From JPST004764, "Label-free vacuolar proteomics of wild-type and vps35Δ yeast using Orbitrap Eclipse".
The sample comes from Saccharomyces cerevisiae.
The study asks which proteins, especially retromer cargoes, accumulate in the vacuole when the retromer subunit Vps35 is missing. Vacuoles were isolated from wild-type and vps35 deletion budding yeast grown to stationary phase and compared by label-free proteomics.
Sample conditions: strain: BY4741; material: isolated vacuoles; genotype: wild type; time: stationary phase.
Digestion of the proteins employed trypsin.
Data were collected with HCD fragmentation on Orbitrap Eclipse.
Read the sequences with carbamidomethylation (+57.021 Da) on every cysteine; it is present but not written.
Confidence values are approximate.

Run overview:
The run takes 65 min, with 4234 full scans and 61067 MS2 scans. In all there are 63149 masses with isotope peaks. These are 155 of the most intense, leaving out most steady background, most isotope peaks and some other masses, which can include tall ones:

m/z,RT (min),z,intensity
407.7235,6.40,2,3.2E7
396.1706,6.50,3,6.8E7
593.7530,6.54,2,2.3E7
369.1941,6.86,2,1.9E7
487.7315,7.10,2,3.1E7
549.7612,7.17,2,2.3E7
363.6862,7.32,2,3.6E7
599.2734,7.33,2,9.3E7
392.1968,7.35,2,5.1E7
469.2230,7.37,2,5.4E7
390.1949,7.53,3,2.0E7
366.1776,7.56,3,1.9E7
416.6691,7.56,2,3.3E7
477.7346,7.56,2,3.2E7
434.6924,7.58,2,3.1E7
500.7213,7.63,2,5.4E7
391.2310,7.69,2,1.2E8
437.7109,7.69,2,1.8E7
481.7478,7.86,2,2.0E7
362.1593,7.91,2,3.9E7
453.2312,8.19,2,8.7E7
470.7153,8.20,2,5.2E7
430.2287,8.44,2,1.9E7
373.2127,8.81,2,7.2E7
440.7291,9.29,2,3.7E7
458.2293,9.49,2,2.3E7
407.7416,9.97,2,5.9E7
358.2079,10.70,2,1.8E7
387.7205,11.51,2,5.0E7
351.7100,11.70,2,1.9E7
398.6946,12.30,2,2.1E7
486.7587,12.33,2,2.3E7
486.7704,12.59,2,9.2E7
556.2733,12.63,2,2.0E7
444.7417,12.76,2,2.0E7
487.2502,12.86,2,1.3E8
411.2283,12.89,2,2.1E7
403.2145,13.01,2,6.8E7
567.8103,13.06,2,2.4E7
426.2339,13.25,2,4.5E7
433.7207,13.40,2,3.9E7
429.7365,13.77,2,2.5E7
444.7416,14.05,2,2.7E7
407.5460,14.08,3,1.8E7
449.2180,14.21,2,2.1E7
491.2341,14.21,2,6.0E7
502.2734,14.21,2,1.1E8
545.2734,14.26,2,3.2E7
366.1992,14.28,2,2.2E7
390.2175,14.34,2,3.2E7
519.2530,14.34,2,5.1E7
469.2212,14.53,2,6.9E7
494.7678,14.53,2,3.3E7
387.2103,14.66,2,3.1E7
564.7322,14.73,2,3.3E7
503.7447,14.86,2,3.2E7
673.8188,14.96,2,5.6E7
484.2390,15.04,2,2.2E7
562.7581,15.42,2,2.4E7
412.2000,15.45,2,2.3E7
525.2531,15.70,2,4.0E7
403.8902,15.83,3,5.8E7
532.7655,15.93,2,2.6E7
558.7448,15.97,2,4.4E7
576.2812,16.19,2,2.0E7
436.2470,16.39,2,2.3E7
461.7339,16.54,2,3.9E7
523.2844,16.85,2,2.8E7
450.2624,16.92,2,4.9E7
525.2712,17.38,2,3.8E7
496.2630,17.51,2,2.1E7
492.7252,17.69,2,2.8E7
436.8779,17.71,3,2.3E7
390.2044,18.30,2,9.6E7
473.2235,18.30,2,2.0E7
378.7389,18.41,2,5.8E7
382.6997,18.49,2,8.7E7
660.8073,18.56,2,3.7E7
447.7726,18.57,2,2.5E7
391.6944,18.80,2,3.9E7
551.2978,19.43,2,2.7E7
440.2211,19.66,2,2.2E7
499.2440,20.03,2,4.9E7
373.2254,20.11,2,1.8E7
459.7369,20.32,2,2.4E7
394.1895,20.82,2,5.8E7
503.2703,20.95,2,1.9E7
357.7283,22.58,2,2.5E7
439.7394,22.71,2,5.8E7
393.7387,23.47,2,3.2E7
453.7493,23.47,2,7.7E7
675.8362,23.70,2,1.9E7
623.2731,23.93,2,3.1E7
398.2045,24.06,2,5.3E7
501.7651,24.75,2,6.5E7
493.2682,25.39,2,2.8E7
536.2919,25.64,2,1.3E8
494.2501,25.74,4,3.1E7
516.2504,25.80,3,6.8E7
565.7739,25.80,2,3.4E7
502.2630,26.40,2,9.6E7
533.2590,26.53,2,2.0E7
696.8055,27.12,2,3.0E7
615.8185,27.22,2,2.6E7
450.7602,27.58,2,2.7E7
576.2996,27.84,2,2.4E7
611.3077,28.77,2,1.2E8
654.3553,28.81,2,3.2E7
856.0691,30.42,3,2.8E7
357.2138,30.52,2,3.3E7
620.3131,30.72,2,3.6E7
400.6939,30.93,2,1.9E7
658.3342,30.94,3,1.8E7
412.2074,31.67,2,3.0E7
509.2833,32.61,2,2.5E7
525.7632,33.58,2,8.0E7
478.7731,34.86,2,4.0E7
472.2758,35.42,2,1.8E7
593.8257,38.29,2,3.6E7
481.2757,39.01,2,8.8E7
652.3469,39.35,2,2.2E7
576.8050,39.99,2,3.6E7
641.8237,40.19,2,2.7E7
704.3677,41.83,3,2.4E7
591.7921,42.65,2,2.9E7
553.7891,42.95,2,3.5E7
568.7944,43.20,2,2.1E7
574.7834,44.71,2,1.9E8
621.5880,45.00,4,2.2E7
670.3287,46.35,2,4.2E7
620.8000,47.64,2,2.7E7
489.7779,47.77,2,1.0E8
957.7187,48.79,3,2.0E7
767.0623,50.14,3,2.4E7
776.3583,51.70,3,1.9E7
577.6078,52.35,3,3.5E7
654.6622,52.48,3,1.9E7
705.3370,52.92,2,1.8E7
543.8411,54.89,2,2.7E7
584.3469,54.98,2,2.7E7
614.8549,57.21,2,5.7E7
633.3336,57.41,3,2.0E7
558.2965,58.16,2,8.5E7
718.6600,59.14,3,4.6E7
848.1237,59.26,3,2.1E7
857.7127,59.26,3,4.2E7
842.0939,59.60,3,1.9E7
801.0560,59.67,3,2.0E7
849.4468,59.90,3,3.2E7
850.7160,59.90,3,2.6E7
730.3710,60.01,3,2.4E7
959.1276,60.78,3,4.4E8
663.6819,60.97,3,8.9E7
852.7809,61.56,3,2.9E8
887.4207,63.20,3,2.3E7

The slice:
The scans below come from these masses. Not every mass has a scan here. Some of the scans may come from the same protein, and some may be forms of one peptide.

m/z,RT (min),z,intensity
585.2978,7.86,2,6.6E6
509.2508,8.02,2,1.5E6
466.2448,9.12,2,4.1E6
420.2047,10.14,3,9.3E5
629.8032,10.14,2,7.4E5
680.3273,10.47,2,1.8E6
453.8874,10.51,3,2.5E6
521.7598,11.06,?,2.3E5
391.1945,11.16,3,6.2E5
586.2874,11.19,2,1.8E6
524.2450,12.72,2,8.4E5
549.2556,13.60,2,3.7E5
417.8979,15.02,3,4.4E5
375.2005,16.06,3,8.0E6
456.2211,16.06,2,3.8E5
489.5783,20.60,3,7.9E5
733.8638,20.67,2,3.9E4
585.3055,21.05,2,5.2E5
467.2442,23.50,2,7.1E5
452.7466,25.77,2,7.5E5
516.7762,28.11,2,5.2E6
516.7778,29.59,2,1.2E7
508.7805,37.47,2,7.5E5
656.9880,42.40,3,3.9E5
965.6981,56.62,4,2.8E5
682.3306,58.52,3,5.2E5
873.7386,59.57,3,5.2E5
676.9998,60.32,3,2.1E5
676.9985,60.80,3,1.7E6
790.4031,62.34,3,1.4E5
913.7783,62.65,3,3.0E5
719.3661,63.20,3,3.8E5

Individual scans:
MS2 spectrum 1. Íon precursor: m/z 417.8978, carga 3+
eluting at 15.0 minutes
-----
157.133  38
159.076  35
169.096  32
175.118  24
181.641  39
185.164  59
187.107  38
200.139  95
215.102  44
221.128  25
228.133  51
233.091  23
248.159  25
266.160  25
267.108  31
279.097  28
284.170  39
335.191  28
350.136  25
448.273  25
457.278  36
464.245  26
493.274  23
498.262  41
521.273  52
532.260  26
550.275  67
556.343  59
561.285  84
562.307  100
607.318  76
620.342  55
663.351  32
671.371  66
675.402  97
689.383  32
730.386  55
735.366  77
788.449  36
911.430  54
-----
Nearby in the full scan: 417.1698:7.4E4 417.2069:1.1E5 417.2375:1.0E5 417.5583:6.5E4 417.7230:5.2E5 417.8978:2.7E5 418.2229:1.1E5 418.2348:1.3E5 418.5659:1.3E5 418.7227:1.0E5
Fragment assignments: y2-18 = 266.16; y2 = 284.17; y4-18 = 532.26; y4 = 550.28; y9^2 = 562.31; y7 = 911.43
Leading candidate: KLVDFVHEHK, 0.90

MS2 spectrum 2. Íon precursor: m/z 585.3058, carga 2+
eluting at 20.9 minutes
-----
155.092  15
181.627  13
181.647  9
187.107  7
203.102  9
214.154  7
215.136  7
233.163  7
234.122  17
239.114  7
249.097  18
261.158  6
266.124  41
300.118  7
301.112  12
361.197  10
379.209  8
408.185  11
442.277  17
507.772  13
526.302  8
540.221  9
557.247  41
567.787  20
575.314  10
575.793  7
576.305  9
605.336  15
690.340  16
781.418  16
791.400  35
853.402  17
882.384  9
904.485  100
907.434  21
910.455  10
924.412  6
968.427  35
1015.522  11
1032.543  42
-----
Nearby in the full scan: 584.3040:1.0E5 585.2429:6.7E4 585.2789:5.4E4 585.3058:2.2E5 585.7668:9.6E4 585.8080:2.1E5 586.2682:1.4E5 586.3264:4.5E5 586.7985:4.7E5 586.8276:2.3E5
Fragment assignments: b2-17 = 249.10; b2 = 266.12; b3-18 = 361.20; b3 = 379.21; y4 = 442.28; y9-18^2 = 507.77; p-18^2 = 576.31; y5 = 605.34; y7 = 791.40; y8 = 904.49; y9-17 = 1015.52; y9 = 1032.54
Leading candidate: HQLGEYPLGR, 0.99

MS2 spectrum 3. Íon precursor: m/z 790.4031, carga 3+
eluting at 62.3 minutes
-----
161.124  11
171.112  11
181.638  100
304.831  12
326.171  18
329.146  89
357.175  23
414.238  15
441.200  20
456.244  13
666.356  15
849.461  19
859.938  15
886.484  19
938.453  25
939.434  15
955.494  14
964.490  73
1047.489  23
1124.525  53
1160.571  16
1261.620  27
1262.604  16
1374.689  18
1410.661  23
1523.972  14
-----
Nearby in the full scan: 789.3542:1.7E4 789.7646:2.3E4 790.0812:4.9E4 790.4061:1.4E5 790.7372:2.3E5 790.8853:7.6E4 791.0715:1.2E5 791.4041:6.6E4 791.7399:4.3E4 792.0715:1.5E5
Fragment assignments: internal DLP = 326.17; b3 = 329.15; internal PIDD = 441.20; y6 = 666.36; y17-18^2 = 955.49; y17^2 = 964.49; y9 = 1047.49; y10 = 1160.57; y11 = 1261.62; y12 = 1374.69
Leading candidate: VNDLPIDDILTLDEHFIGSSR, 0.90

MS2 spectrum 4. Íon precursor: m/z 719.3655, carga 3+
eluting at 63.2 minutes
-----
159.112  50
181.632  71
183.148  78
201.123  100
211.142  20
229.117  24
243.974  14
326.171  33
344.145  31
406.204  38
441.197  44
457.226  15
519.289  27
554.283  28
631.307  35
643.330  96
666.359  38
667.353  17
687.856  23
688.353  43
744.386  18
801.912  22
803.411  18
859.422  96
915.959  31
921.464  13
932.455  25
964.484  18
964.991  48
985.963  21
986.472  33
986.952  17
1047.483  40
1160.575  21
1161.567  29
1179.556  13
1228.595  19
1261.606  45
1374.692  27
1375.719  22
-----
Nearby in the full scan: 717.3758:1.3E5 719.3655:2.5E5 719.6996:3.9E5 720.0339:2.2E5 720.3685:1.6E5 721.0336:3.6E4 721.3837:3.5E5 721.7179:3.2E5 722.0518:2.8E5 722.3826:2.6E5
Against scan 3, this peptide measures about 213.11 Da lighter. The peaks in common include scan 3's y6, y9, y10, y11, y12 and y17^2.
Fragment assignments: internal LP-28 = 183.15; a2 = 201.12; internal LP = 211.14; b2 = 229.12; b3 = 326.17; internal IDD = 344.15; y4 = 406.20; internal PIDD = 441.20; internal IDDI = 457.23; y5 = 519.29; b5 = 554.28; y11^2 = 631.31; y17^3 = 643.33; y6 = 666.36; y12^2 = 687.86; y13^2 = 744.39; y14^2 = 801.91; y7 = 803.41; y15^2 = 859.42; y16^2 = 915.96; y8 = 932.46; y17^2 = 964.48; y9 = 1047.48; y10 = 1160.58; y11 = 1261.61; y12 = 1374.69
Leading candidate: DLPIDDILTLDEHFIGSSR, 0.99

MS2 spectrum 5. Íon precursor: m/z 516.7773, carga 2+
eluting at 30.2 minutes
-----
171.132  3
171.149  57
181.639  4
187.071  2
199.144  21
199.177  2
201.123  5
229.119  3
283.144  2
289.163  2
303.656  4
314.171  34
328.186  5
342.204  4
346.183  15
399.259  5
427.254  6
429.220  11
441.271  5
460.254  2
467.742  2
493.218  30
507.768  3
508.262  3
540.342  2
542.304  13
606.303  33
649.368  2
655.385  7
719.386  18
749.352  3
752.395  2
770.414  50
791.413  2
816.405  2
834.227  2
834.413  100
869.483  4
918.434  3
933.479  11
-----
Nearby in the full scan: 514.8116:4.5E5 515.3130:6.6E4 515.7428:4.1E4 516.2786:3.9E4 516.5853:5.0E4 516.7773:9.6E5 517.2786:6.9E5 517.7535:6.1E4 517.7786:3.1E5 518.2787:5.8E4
Fragment assignments: a2 = 171.15; b2 = 199.14; internal DL-28 = 201.12; internal DL = 229.12; y3 = 289.16; y6^2 = 303.66; b3 = 314.17; internal VDL = 328.19; internal DLL = 342.20; y4 = 346.18; a4 = 399.26; b4 = 427.25; y5-64 = 429.22; internal VDLL = 441.27; y5 = 493.22; p-18^2 = 507.77; p-17^2 = 508.26; b5 = 540.34; y6-64 = 542.30; y6 = 606.30; y7-64 = 655.39; y7 = 719.39; y8-64 = 770.41; y8-18 = 816.41; y8 = 834.41; y9-64 = 869.48; y9 = 933.48
Leading candidate: VVDLLM[Oxidation]GGGR, 0.99

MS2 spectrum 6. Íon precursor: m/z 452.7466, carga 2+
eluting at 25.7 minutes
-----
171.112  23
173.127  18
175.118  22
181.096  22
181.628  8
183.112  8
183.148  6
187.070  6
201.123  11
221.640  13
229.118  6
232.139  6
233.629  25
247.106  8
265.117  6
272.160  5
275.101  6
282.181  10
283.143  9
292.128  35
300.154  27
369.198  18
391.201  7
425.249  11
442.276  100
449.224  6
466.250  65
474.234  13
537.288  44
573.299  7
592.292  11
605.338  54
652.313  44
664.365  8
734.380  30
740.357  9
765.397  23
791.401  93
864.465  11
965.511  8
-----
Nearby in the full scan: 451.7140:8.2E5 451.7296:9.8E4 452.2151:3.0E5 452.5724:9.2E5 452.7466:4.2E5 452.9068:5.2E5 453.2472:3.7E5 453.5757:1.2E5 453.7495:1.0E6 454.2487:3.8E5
Relative to scan 2, this peptide measures about 265.12 Da lighter. Shared peaks include that scan's y4, y5 and y7.
Fragment assignments: b2 = 171.11; y1 = 175.12; internal GE = 187.07; y4^2 = 221.64; y2 = 232.14; a3 = 272.16; b3 = 300.15; y4-17 = 425.25; y4 = 442.28; y5 = 605.34; y6 = 734.38; y7 = 791.40
Leading candidate: LGEYPLGR, 0.99

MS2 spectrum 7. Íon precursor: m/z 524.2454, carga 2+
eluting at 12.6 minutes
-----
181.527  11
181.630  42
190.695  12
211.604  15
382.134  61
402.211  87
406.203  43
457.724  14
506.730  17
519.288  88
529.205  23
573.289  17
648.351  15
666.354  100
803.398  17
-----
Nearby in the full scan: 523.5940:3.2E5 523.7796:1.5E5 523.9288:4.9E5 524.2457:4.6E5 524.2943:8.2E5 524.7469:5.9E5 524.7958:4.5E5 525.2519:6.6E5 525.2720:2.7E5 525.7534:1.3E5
Compared with scan 4, the neutral mass is about 1108.60 Da lighter. The peaks in common include scan 4's y4, y5 and y6.
Fragment assignments: b3 = 382.13; y7^2 = 402.21; y4 = 406.20; y8-18^2 = 457.72; y5 = 519.29; b4 = 529.21; y6-18 = 648.35; y6 = 666.35
Leading candidate: DEHFIGSSR, 0.99

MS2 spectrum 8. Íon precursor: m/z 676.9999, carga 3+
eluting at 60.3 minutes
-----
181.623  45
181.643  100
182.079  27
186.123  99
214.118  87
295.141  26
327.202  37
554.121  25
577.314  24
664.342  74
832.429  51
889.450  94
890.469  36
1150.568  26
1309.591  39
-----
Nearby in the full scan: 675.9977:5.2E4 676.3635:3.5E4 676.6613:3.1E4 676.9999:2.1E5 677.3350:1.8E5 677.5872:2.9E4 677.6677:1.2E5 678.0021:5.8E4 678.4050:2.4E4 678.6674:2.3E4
Fragment assignments: a2 = 186.12; b2 = 214.12; internal FF = 295.14; b3 = 327.20; y5 = 577.31; y6 = 664.34; y8 = 832.43; y9 = 889.45; y13 = 1309.59
Leading candidate: NVIFFVTDGM[Oxidation]GPASLSMAR, 0.90

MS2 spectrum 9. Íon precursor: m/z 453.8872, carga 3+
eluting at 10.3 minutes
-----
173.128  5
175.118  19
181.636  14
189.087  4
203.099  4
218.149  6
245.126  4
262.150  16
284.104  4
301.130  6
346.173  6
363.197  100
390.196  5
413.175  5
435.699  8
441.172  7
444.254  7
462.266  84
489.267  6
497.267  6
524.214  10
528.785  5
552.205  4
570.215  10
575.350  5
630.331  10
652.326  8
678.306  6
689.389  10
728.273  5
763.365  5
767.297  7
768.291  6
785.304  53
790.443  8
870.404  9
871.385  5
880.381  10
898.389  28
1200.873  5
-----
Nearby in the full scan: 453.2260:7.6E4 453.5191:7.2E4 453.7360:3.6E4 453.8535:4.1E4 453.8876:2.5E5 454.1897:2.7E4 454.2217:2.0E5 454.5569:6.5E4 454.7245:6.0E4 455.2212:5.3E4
Fragment assignments: y1 = 175.12; b2 = 189.09; y2-17 = 245.13; y2 = 262.15; y3-17 = 346.17; y3 = 363.20; a4 = 413.18; b4 = 441.17; y4-18 = 444.25; y4 = 462.27; b5-18 = 552.21; b5 = 570.22; y5 = 575.35; y7 = 689.39; b8-18 = 767.30; b8 = 785.30; y8 = 790.44; b9-18 = 880.38; b9 = 898.39
Leading candidate: TSDHETGGLVTSR, 0.99

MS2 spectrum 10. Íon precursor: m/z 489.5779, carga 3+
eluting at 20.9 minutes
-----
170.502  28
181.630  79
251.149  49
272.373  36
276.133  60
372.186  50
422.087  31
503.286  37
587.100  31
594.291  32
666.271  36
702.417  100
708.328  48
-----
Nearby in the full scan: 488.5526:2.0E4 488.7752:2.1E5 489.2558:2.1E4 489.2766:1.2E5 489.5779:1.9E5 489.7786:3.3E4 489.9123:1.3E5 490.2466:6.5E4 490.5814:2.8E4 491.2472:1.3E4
Fragment assignments: b2 = 251.15; y3-18 = 372.19; y4 = 503.29; b5 = 594.29; b6 = 708.33
Leading candidate: IHLDDNANAIQDK, 0.90

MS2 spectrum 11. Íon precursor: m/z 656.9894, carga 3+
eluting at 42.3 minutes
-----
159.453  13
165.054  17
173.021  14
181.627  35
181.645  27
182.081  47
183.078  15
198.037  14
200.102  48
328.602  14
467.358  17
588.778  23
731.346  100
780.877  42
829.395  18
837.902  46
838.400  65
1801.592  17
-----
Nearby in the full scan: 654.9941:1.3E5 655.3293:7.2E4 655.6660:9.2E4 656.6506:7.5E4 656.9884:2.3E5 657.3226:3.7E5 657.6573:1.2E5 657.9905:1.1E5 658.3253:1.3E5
Fragment assignments: y1 = 182.08; b2-17 = 183.08; b2 = 200.10; b11^2 = 588.78; b14^2 = 731.35; b15^2 = 780.88; b16-17^2 = 829.40; b16^2 = 837.90; b16^2+i = 838.40
Leading candidate: AQIGWTTHGHSAVDVNIY, 0.90

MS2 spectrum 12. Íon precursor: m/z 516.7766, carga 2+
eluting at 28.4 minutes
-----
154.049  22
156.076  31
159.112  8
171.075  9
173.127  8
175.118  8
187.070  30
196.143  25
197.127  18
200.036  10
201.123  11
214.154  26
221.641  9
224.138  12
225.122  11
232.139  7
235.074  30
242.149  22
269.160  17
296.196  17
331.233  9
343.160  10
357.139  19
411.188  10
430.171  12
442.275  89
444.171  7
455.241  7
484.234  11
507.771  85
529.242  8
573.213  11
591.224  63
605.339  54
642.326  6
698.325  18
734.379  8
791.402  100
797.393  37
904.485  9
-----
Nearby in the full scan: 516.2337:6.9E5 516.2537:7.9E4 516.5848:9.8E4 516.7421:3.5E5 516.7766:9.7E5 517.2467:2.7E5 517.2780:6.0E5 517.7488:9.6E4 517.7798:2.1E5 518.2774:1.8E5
Compared with scan 6, this peptide measures about 128.06 Da heavier. Recurring here: that scan's y1, y2, y4, y4^2, y5, y6 and y7.
Fragment assignments: y1 = 175.12; internal GE = 187.07; a2 = 214.15; y4^2 = 221.64; b2-18 = 224.14; b2-17 = 225.12; y2 = 232.14; b2 = 242.15; b4-17 = 411.19; y4 = 442.28; p-18^2 = 507.77; y5 = 605.34; y6 = 734.38; y7 = 791.40; y8 = 904.49
Leading candidate: QLGEYPLGR, 0.99

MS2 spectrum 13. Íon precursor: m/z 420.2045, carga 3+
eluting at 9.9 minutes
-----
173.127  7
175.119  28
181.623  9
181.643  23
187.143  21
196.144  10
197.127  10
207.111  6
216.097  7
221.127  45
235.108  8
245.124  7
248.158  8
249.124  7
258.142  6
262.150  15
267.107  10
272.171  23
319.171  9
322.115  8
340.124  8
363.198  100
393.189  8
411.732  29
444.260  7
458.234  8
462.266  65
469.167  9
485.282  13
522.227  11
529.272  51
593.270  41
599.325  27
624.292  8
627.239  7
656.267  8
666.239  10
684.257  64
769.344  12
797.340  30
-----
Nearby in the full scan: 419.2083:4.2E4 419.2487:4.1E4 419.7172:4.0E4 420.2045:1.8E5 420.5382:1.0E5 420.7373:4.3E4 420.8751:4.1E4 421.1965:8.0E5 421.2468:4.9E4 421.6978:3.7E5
Relative to scan 9, the neutral mass is about 101.05 Da lighter. Shared peaks include scan 9's y1, y2, y3 and y4. Moved by the same mass: scan 9's b4 to 340.12 (b3 here), b5 to 469.17 (b4 here), b8 to 684.26 (b7 here), b9 to 797.34 (b8 here).
Fragment assignments: y1 = 175.12; internal TGG = 216.10; y2-17 = 245.12; y2 = 262.15; internal HE = 267.11; b3-18 = 322.12; b3 = 340.12; y3 = 363.20; y4-18 = 444.26; y4 = 462.27; b4 = 469.17; b6 = 627.24; a7 = 656.27; b7 = 684.26; a8 = 769.34; b8 = 797.34
Leading candidate: SDHETGGLVTSR, 0.99

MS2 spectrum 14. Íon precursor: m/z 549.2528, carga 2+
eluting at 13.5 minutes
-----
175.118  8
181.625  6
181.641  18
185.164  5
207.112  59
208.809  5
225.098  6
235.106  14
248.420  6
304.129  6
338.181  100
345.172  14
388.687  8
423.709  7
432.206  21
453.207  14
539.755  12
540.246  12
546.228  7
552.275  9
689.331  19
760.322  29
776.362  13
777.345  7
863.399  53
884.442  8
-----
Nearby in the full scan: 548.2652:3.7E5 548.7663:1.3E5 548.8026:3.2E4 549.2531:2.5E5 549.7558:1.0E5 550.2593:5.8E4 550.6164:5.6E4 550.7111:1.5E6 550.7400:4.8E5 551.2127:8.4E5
Fragment assignments: y1 = 175.12; a2 = 207.11; internal SH = 225.10; b2 = 235.11; b3-18 = 304.13; y2 = 338.18; y5^2 = 345.17; y6^2 = 388.69; y7^2 = 432.21; y3 = 453.21; p-18^2 = 540.25; b5 = 546.23; y4 = 552.28; y5 = 689.33; b7 = 760.32; y6 = 776.36; y7 = 863.40
Leading candidate: SFSSHVDYR, 0.99

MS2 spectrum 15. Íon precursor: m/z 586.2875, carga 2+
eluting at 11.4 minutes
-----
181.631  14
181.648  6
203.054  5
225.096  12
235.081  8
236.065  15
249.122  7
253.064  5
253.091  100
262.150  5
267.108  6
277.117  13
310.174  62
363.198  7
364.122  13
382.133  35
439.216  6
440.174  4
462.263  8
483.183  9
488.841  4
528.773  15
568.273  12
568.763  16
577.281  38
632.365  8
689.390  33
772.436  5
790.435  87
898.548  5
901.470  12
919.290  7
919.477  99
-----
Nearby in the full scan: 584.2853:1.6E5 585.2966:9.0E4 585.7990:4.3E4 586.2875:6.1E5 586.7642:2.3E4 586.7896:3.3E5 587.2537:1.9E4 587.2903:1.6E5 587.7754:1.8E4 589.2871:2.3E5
Compared with scan 13, the neutral mass is about 87.03 Da lighter. The peaks in common include scan 13's y2, y3 and y4. Moved by the same mass: that scan's b3 to 253.09 (b2 here), b4 to 382.13 (b3 here).
Fragment assignments: a2 = 225.10; b2-18 = 235.08; b2 = 253.09; y2 = 262.15; internal HE = 267.11; y3 = 363.20; b3-18 = 364.12; b3 = 382.13; y4 = 462.26; b4 = 483.18; y10^2 = 528.77; p-18^2 = 577.28; y6 = 632.37; y7 = 689.39; y8-18 = 772.44; y8 = 790.44; y9-18 = 901.47; y9 = 919.48
Leading candidate: DHETGGLVTSR, 0.99

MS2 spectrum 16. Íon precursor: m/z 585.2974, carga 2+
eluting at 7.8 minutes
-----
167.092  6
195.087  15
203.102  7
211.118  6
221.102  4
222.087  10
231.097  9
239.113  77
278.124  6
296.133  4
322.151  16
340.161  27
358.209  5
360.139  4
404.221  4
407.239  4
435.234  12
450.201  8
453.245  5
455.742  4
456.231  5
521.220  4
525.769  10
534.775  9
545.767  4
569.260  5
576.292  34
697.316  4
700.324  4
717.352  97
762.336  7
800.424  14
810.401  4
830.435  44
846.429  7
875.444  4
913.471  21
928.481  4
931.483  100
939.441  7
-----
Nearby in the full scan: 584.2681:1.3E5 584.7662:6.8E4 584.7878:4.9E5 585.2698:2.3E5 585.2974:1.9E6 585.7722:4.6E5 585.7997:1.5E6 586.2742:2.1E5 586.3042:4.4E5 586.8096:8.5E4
Fragment assignments: a2 = 211.12; b2-18 = 221.10; b2 = 239.11; b3-18 = 322.15; b3 = 340.16; y3 = 404.22; b4-18 = 435.23; b4 = 453.25; y9-18^2 = 525.77; y9^2 = 534.78; p-18^2 = 576.29; y6-17 = 700.32; y6 = 717.35; y7 = 830.44; y8-18 = 913.47; y8 = 931.48
Leading candidate: THTLPSEQTR, 0.99

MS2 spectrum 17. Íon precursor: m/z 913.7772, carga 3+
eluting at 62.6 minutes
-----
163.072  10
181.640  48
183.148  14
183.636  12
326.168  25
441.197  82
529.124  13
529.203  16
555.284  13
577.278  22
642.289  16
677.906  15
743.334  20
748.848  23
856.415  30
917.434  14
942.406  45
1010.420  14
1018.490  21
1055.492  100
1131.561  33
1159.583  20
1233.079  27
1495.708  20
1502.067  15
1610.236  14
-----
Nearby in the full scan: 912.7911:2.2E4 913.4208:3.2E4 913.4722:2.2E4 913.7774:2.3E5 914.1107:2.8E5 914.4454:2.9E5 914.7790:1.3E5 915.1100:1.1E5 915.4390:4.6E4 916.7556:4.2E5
Fragment assignments: y2 = 163.07; internal PIDD = 441.20; internal DEHF = 529.20; y8 = 917.43; b8 = 942.41; y9 = 1018.49; b9 = 1055.49; y10 = 1131.56; b13 = 1495.71
Leading candidate: SFNQHVNDLPIDDILTLDEHFIGS, 0.90

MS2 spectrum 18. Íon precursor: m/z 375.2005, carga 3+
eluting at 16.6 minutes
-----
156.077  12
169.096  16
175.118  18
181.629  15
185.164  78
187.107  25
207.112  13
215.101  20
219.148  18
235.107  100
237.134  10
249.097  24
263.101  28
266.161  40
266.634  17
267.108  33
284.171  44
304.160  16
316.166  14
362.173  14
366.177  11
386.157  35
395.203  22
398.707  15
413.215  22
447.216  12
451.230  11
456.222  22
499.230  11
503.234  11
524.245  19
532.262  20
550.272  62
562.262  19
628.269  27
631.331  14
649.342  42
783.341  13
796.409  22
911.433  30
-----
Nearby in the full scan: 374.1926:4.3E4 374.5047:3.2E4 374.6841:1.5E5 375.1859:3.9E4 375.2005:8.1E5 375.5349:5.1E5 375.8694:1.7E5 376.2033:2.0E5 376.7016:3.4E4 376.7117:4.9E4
Relative to scan 1, the neutral mass is about 128.09 Da lighter. Shared peaks include scan 1's y2, y4 and y7.
Fragment assignments: a2 = 185.16; internal VD-28 = 187.11; y3^2 = 207.11; internal VD = 215.10; internal DF-28 = 235.11; internal VH = 237.13; internal HE-18 = 249.10; internal DF = 263.10; y2-18 = 266.16; y4-18^2 = 266.63; internal HE = 267.11; y2 = 284.17; y5-18^2 = 316.17; internal VDF = 362.17; internal VHE = 366.18; y3-18 = 395.20; y6^2 = 398.71; y3 = 413.22; y7-18^2 = 447.22; y7^2 = 456.22; internal DFVH = 499.23; internal VHEH = 503.23; y4-18 = 532.26; y4 = 550.27; y5-18 = 631.33; y5 = 649.34; y6 = 796.41; y7 = 911.43
Leading candidate: LVDFVHEHK, 0.99

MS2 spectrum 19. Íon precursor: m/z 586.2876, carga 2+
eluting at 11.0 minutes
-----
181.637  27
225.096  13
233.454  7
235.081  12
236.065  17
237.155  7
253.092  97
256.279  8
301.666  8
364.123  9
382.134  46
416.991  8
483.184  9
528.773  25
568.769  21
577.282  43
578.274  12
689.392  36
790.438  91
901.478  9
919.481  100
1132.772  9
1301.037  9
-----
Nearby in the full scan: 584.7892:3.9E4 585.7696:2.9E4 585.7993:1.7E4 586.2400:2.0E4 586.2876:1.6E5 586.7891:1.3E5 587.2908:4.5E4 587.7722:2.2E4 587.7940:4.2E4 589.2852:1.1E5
Same precursor as scan 15 and at about the same time. The peaks in common include that scan's b2, b3, b4, y7, y8, y9 and y10^2.
Fragment assignments: a2 = 225.10; b2-18 = 235.08; b2 = 253.09; b3-18 = 364.12; b3 = 382.13; b4 = 483.18; y10^2 = 528.77; p-18^2 = 577.28; y7 = 689.39; y8 = 790.44; y9-18 = 901.48; y9 = 919.48
Leading candidate: DHETGGLVTSR, 0.90

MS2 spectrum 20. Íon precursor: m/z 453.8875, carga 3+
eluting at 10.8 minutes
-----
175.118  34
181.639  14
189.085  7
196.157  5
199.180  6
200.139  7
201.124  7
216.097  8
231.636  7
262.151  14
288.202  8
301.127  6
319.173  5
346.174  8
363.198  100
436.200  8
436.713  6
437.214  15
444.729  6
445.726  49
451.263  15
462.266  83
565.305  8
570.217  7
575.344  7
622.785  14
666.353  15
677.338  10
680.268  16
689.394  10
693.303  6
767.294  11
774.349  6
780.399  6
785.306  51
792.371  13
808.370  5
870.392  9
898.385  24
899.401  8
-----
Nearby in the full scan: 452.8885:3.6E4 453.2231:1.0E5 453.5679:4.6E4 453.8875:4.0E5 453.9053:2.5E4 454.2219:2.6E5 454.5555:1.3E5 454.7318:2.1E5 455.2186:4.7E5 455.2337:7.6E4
Same precursor as scan 9 and at about the same time. The peaks in common include that scan's b8, b9, y1, y2, y3, y4, y5 and y7.
Fragment assignments: y1 = 175.12; b2 = 189.09; internal VT = 201.12; internal TGG = 216.10; y4^2 = 231.64; y2 = 262.15; y3-17 = 346.17; y3 = 363.20; y4 = 462.27; b5 = 570.22; y5 = 575.34; y7 = 689.39; b8-18 = 767.29; b8 = 785.31; a9 = 870.39; b9 = 898.39
Leading candidate: TSDHETGGLVTSR, 0.99

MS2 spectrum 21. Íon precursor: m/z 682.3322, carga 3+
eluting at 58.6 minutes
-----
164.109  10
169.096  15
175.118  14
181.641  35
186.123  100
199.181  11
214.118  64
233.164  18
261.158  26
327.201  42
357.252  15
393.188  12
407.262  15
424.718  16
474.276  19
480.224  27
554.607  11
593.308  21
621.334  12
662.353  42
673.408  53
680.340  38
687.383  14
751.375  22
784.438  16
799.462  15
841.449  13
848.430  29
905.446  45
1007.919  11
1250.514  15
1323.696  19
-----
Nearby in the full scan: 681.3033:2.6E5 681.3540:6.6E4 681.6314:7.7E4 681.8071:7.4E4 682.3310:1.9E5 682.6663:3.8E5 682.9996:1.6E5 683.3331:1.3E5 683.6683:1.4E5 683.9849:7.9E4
Relative to scan 8, this peptide measures about 16.00 Da heavier. The peaks in common include that scan's b2 and b3. Shifted by that mass: that scan's y5 to 593.31, y6 to 680.34, y8 to 848.43, y9 to 905.45.
Fragment assignments: internal PA = 169.10; y1 = 175.12; a2 = 186.12; b2 = 214.12; internal IF-28 = 233.16; internal IF = 261.16; b3 = 327.20; y3 = 393.19; y8^2 = 424.72; b4 = 474.28; y4 = 480.22; y5 = 593.31; b5 = 621.33; y6 = 680.34; y7 = 751.38; y9-64 = 841.45; y8 = 848.43; y9 = 905.45
Leading candidate: NVIFFVTDGM[Oxidation]GPASLSM[Oxidation]AR, 0.99

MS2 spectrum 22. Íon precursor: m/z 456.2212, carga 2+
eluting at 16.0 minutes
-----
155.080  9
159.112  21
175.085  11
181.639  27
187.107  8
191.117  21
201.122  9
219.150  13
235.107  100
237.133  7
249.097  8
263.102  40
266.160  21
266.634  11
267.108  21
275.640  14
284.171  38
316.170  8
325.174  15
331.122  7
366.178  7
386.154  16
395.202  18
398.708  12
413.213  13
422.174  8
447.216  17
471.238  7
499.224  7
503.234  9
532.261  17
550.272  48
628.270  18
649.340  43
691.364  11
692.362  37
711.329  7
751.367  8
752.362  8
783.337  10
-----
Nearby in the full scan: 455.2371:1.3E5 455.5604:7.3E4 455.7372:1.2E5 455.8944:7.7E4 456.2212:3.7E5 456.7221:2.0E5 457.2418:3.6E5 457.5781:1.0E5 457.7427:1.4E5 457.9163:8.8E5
Compared with scan 18, the neutral mass is about 212.15 Da lighter. The two peak together, so the shorter may have broken off the longer in the ion source. The peaks in common include scan 18's y2, y3, y4, y5 and y6^2.
Fragment assignments: a2 = 235.11; internal VH = 237.13; internal HE-18 = 249.10; b2 = 263.10; y2-18 = 266.16; y4-18^2 = 266.63; internal HE = 267.11; y4^2 = 275.64; y2 = 284.17; y5-18^2 = 316.17; y5^2 = 325.17; internal VHE = 366.18; y3-18 = 395.20; y6^2 = 398.71; y3 = 413.21; p-18^2 = 447.22; b4 = 499.22; internal VHEH = 503.23; y4-18 = 532.26; y4 = 550.27; b5 = 628.27; y5 = 649.34
Leading candidate: DFVHEHK, 0.99

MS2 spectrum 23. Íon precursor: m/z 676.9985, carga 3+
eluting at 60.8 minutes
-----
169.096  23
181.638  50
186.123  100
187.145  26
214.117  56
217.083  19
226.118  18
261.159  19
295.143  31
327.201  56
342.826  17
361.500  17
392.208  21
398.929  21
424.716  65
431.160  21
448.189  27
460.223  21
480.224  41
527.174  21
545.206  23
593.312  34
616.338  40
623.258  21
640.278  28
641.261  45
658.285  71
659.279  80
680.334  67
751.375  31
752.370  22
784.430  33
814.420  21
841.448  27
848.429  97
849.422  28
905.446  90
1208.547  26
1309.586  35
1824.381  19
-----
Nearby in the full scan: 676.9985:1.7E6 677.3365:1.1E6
The same precursor as scan 8 and at about the same time. A modification may sit on another residue here, which would move the fragments between the two sites. Recurring here: scan 8's b2, b3 and y13.
Fragment assignments: internal PA = 169.10; a2 = 186.12; b2 = 214.12; internal TD = 217.08; internal GPA = 226.12; internal IF = 261.16; internal FF = 295.14; b3 = 327.20; y8^2 = 424.72; y4 = 480.22; y5 = 593.31; y6-64 = 616.34; y6 = 680.33; y7 = 751.38; y8-64 = 784.43; y9-64 = 841.45; y8 = 848.43; y9 = 905.45; y12 = 1208.55; y13 = 1309.59
Leading candidate: NVIFFVTDGMGPASLSM[Oxidation]AR, 0.99

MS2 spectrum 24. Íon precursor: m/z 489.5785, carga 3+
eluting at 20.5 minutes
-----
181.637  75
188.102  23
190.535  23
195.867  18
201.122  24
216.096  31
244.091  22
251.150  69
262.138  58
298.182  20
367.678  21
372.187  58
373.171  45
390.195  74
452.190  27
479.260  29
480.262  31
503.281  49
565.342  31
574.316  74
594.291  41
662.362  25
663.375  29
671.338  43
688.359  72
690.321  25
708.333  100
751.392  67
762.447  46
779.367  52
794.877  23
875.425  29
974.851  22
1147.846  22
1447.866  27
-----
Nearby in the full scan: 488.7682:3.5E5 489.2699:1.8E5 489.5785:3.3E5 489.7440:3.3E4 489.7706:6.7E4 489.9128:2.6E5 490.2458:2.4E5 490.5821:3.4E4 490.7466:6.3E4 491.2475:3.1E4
Same precursor as scan 10 and at about the same time. The peaks in common include scan 10's b2, b5, b6 and y4.
Fragment assignments: internal QD-28 = 216.10; internal QD = 244.09; b2 = 251.15; y2 = 262.14; y3-18 = 372.19; y3-17 = 373.17; y3 = 390.20; b4 = 479.26; y4 = 503.28; y5 = 574.32; b5 = 594.29; y6-17 = 671.34; y6 = 688.36; b6-18 = 690.32; b6 = 708.33; b7 = 779.37
Leading candidate: IHLDDNANAIQDK, 0.99

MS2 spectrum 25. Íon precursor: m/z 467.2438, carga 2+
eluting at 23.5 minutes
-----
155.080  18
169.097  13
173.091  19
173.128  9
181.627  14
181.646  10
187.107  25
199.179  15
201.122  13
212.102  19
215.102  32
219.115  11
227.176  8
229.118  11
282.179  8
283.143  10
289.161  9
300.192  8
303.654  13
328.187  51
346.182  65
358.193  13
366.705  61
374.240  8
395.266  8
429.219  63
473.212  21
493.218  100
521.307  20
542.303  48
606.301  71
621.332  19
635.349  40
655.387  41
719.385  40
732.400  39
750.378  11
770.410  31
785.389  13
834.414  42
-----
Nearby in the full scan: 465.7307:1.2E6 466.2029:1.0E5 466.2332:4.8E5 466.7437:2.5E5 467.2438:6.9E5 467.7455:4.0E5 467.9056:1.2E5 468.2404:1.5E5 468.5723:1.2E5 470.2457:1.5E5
Compared with scan 5, the neutral mass is about 99.07 Da lighter. Recurring here: scan 5's y3, y4, y5, y6, y6^2, y7 and y8. Shifted by that mass: scan 5's b3 to 215.10 (b2 here), b4 to 328.19 (b3 here).
Fragment assignments: a2 = 187.11; internal LL-28 = 199.18; internal DL-28 = 201.12; b2 = 215.10; internal LL = 227.18; internal DL = 229.12; y3 = 289.16; a3 = 300.19; y6^2 = 303.65; b3 = 328.19; y4 = 346.18; y5-64 = 429.22; y5 = 493.22; y6-64 = 542.30; y6 = 606.30; y7-64 = 655.39; y7 = 719.39; y8-64 = 770.41; y8 = 834.41
Leading candidate: VDLLM[Oxidation]GGGR, 0.99

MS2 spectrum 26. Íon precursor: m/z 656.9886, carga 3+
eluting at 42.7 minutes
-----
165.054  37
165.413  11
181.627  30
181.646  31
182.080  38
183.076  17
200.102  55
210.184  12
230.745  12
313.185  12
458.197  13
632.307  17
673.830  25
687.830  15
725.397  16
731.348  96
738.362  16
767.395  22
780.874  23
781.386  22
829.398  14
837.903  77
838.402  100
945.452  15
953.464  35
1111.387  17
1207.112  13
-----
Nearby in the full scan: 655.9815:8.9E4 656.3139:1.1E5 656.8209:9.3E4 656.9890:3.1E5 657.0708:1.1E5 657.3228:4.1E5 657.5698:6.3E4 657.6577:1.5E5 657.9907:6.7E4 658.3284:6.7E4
The same precursor as scan 11 and at about the same time. Recurring here: scan 11's b2, b14^2, b15^2, b16^2 and y1.
Fragment assignments: y1 = 182.08; b2-17 = 183.08; b2 = 200.10; b3 = 313.19; b13^2 = 673.83; b14^2 = 731.35; b15^2 = 780.87; b16-17^2 = 829.40; b16^2 = 837.90; b16^2+i = 838.40
Leading candidate: AQIGWTTHGHSAVDVNIY, 0.90

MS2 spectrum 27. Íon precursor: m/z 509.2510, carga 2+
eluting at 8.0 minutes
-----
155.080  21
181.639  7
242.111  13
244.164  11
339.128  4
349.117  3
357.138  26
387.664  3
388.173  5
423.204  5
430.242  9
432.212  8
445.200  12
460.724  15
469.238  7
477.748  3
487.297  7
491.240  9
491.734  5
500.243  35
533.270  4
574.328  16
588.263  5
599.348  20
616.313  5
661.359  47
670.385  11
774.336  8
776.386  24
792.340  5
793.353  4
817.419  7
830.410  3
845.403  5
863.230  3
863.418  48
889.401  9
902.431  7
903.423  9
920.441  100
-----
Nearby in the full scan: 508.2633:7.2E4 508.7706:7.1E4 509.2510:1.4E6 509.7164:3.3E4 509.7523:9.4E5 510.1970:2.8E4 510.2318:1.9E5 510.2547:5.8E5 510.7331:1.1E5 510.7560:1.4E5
Fragment assignments: b2 = 155.08; b3 = 242.11; y2 = 244.16; b4-18 = 339.13; b4 = 357.14; b8^2 = 387.66; y8-18^2 = 423.20; y8^2 = 432.21; y9^2 = 460.72; y4 = 487.30; p-18^2 = 500.24; y5 = 574.33; y6 = 661.36; b8 = 774.34; y7 = 776.39; y8-18 = 845.40; y8 = 863.42; y9-18 = 902.43; y9-17 = 903.42; y9 = 920.44
Leading candidate: PGSDSSSRPK, 0.99

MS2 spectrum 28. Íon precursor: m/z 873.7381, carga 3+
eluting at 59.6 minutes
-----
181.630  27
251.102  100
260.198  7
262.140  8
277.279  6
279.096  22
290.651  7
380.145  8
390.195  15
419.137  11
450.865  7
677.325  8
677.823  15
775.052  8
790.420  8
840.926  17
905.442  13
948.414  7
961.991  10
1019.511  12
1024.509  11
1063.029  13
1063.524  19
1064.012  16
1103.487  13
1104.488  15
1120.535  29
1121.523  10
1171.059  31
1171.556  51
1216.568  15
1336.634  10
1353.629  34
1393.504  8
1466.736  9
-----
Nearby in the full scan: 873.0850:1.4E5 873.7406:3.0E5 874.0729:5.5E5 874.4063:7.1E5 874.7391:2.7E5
Fragment assignments: a2 = 251.10; y2 = 262.14; b2 = 279.10; b3 = 380.15; y3 = 390.20; internal TDSD = 419.14; y12^2 = 677.33; y14^2 = 790.42; y15^2 = 840.93; y16^2 = 905.44; y17^2 = 961.99; y18^2 = 1019.51; y19^2 = 1063.03; y19^2+i = 1063.52; y10 = 1103.49; y10+i = 1104.49; y20^2 = 1120.54; y21^2 = 1171.06; y21^2+i = 1171.56; y11 = 1216.57; y12-17 = 1336.63; y12 = 1353.63; y13 = 1466.74
Leading candidate: DYTDSDLETLIHLDDNANAIQDK, 0.99

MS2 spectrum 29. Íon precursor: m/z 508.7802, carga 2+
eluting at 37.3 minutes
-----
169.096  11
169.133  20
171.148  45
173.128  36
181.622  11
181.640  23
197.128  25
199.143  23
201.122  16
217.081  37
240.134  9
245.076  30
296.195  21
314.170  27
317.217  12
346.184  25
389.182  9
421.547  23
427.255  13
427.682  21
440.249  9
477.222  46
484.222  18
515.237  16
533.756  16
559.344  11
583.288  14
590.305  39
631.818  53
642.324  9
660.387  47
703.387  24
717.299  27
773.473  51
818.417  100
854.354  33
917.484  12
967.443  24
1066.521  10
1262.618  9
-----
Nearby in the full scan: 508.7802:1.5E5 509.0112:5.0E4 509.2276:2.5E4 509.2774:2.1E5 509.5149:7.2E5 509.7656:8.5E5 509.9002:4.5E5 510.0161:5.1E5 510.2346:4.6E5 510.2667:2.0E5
Relative to scan 5, this peptide measures about 15.99 Da lighter. Shared peaks include that scan's b2, b3, b4 and y4. Moved by the same mass: that scan's y5 to 477.22, y6 to 590.31, y7 to 703.39, y8 to 818.42, y9 to 917.48.
Fragment assignments: a2 = 171.15; b2 = 199.14; b3 = 314.17; y4 = 346.18; b4 = 427.26; y5 = 477.22; y6 = 590.31; y7 = 703.39; y8 = 818.42; y9 = 917.48
Leading candidate: VVDLLMGGGR, 0.99

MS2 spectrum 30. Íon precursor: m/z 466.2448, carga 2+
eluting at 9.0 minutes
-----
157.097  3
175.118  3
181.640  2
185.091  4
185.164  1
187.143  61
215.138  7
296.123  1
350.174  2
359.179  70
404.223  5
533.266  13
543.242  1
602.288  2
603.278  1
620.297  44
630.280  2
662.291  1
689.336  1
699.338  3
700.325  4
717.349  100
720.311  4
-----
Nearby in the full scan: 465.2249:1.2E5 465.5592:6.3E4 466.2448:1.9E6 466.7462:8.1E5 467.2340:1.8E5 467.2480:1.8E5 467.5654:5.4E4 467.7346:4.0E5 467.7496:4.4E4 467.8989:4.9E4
Against scan 16, the neutral mass is about 238.11 Da lighter. The peaks in common include that scan's y3 and y6. Moved by the same mass: that scan's b4 to 215.14 (b2 here).
Fragment assignments: internal PS-28 = 157.10; y1 = 175.12; internal PS = 185.09; a2 = 187.14; b2 = 215.14; y6-18^2 = 350.17; y6^2 = 359.18; y3 = 404.22; y4 = 533.27; internal PSEQT = 543.24; y5-18 = 602.29; y5 = 620.30; y6-18 = 699.34; y6-17 = 700.33; y6 = 717.35
Leading candidate: TLPSEQTR, 0.99

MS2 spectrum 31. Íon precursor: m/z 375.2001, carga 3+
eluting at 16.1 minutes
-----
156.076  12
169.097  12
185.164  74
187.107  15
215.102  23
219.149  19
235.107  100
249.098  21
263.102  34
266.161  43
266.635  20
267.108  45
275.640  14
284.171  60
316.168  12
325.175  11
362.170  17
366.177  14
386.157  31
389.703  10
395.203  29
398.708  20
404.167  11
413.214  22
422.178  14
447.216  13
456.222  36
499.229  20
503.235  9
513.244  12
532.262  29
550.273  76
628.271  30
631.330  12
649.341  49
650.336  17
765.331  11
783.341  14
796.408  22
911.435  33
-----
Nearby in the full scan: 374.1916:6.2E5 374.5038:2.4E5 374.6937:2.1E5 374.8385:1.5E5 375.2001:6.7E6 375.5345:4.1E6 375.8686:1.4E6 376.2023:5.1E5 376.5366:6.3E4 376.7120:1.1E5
The same precursor as scan 18 and at about the same time. Recurring here: that scan's y2, y3, y4, y5, y6, y6^2, y7 and y7^2.
Fragment assignments: a2 = 185.16; internal VD-28 = 187.11; internal VD = 215.10; internal DF-28 = 235.11; internal HE-18 = 249.10; internal DF = 263.10; y2-18 = 266.16; y4-18^2 = 266.64; internal HE = 267.11; y4^2 = 275.64; y2 = 284.17; y5-18^2 = 316.17; y5^2 = 325.18; internal VDF = 362.17; internal VHE = 366.18; internal HEH-18 = 386.16; y6-18^2 = 389.70; y3-18 = 395.20; y6^2 = 398.71; internal HEH = 404.17; y3 = 413.21; y7-18^2 = 447.22; y7^2 = 456.22; internal DFVH = 499.23; internal VHEH = 503.24; internal FVHE = 513.24; y4-18 = 532.26; y4 = 550.27; y5-18 = 631.33; y5 = 649.34; y6 = 796.41; y7 = 911.44
Leading candidate: LVDFVHEHK, 0.99

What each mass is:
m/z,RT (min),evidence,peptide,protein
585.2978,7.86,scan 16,THTLPSEQTR,PHO8
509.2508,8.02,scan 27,PGSDSSSRPK,PHO8
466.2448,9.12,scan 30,TLPSEQTR,PHO8
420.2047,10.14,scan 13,SDHETGGLVTSR,PHO8
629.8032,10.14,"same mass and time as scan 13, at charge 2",SDHETGGLVTSR,PHO8
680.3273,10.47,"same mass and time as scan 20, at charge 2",TSDHETGGLVTSR,PHO8
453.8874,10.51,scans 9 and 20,TSDHETGGLVTSR,PHO8
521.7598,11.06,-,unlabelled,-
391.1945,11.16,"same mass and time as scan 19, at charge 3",DHETGGLVTSR,PHO8
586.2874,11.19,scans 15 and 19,DHETGGLVTSR,PHO8
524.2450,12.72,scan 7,DEHFIGSSR,PHO8
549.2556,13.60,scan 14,SFSSHVDYR,PHO8
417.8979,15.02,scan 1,KLVDFVHEHK,PHO8
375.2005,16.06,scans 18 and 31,LVDFVHEHK,PHO8
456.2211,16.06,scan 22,DFVHEHK,PHO8
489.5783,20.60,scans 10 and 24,IHLDDNANAIQDK,PHO8
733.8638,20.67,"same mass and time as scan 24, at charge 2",IHLDDNANAIQDK,PHO8
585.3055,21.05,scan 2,HQLGEYPLGR,PHO8
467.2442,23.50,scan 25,VDLLM[Oxidation]GGGR,PHO8
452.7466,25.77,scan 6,LGEYPLGR,PHO8
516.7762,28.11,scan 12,QLGEYPLGR,PHO8
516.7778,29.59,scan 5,VVDLLM[Oxidation]GGGR,PHO8
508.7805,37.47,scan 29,VVDLLMGGGR,PHO8
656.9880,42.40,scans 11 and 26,AQIGWTTHGHSAVDVNIY,PHO8
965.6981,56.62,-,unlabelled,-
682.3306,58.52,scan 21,NVIFFVTDGM[Oxidation]GPASLSM[Oxidation]AR,PHO8
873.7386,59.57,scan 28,DYTDSDLETLIHLDDNANAIQDK,PHO8
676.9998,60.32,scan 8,NVIFFVTDGM[Oxidation]GPASLSMAR,PHO8
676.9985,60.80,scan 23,NVIFFVTDGMGPASLSM[Oxidation]AR,PHO8
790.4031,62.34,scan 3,VNDLPIDDILTLDEHFIGSSR,PHO8
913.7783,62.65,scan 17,SFNQHVNDLPIDDILTLDEHFIGS,PHO8
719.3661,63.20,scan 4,DLPIDDILTLDEHFIGSSR,PHO8

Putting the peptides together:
- Scans 1, 2, 3, 4, 5, 6, 7, 8, 9, 10, 11, 12, 13, 14, 15, 16, 17, 18, 19, 20, 21, 22, 23, 24, 25, 26, 27, 28, 29, 30 and 31: 23 peptides of Repressible alkaline phosphatase (PHO8, P11491). These scans cover residues 3-12, 15-24, 68-112, 179-187, 196-215, 371-383, 412-421, 444-466 and 475-492 of its 566 residues.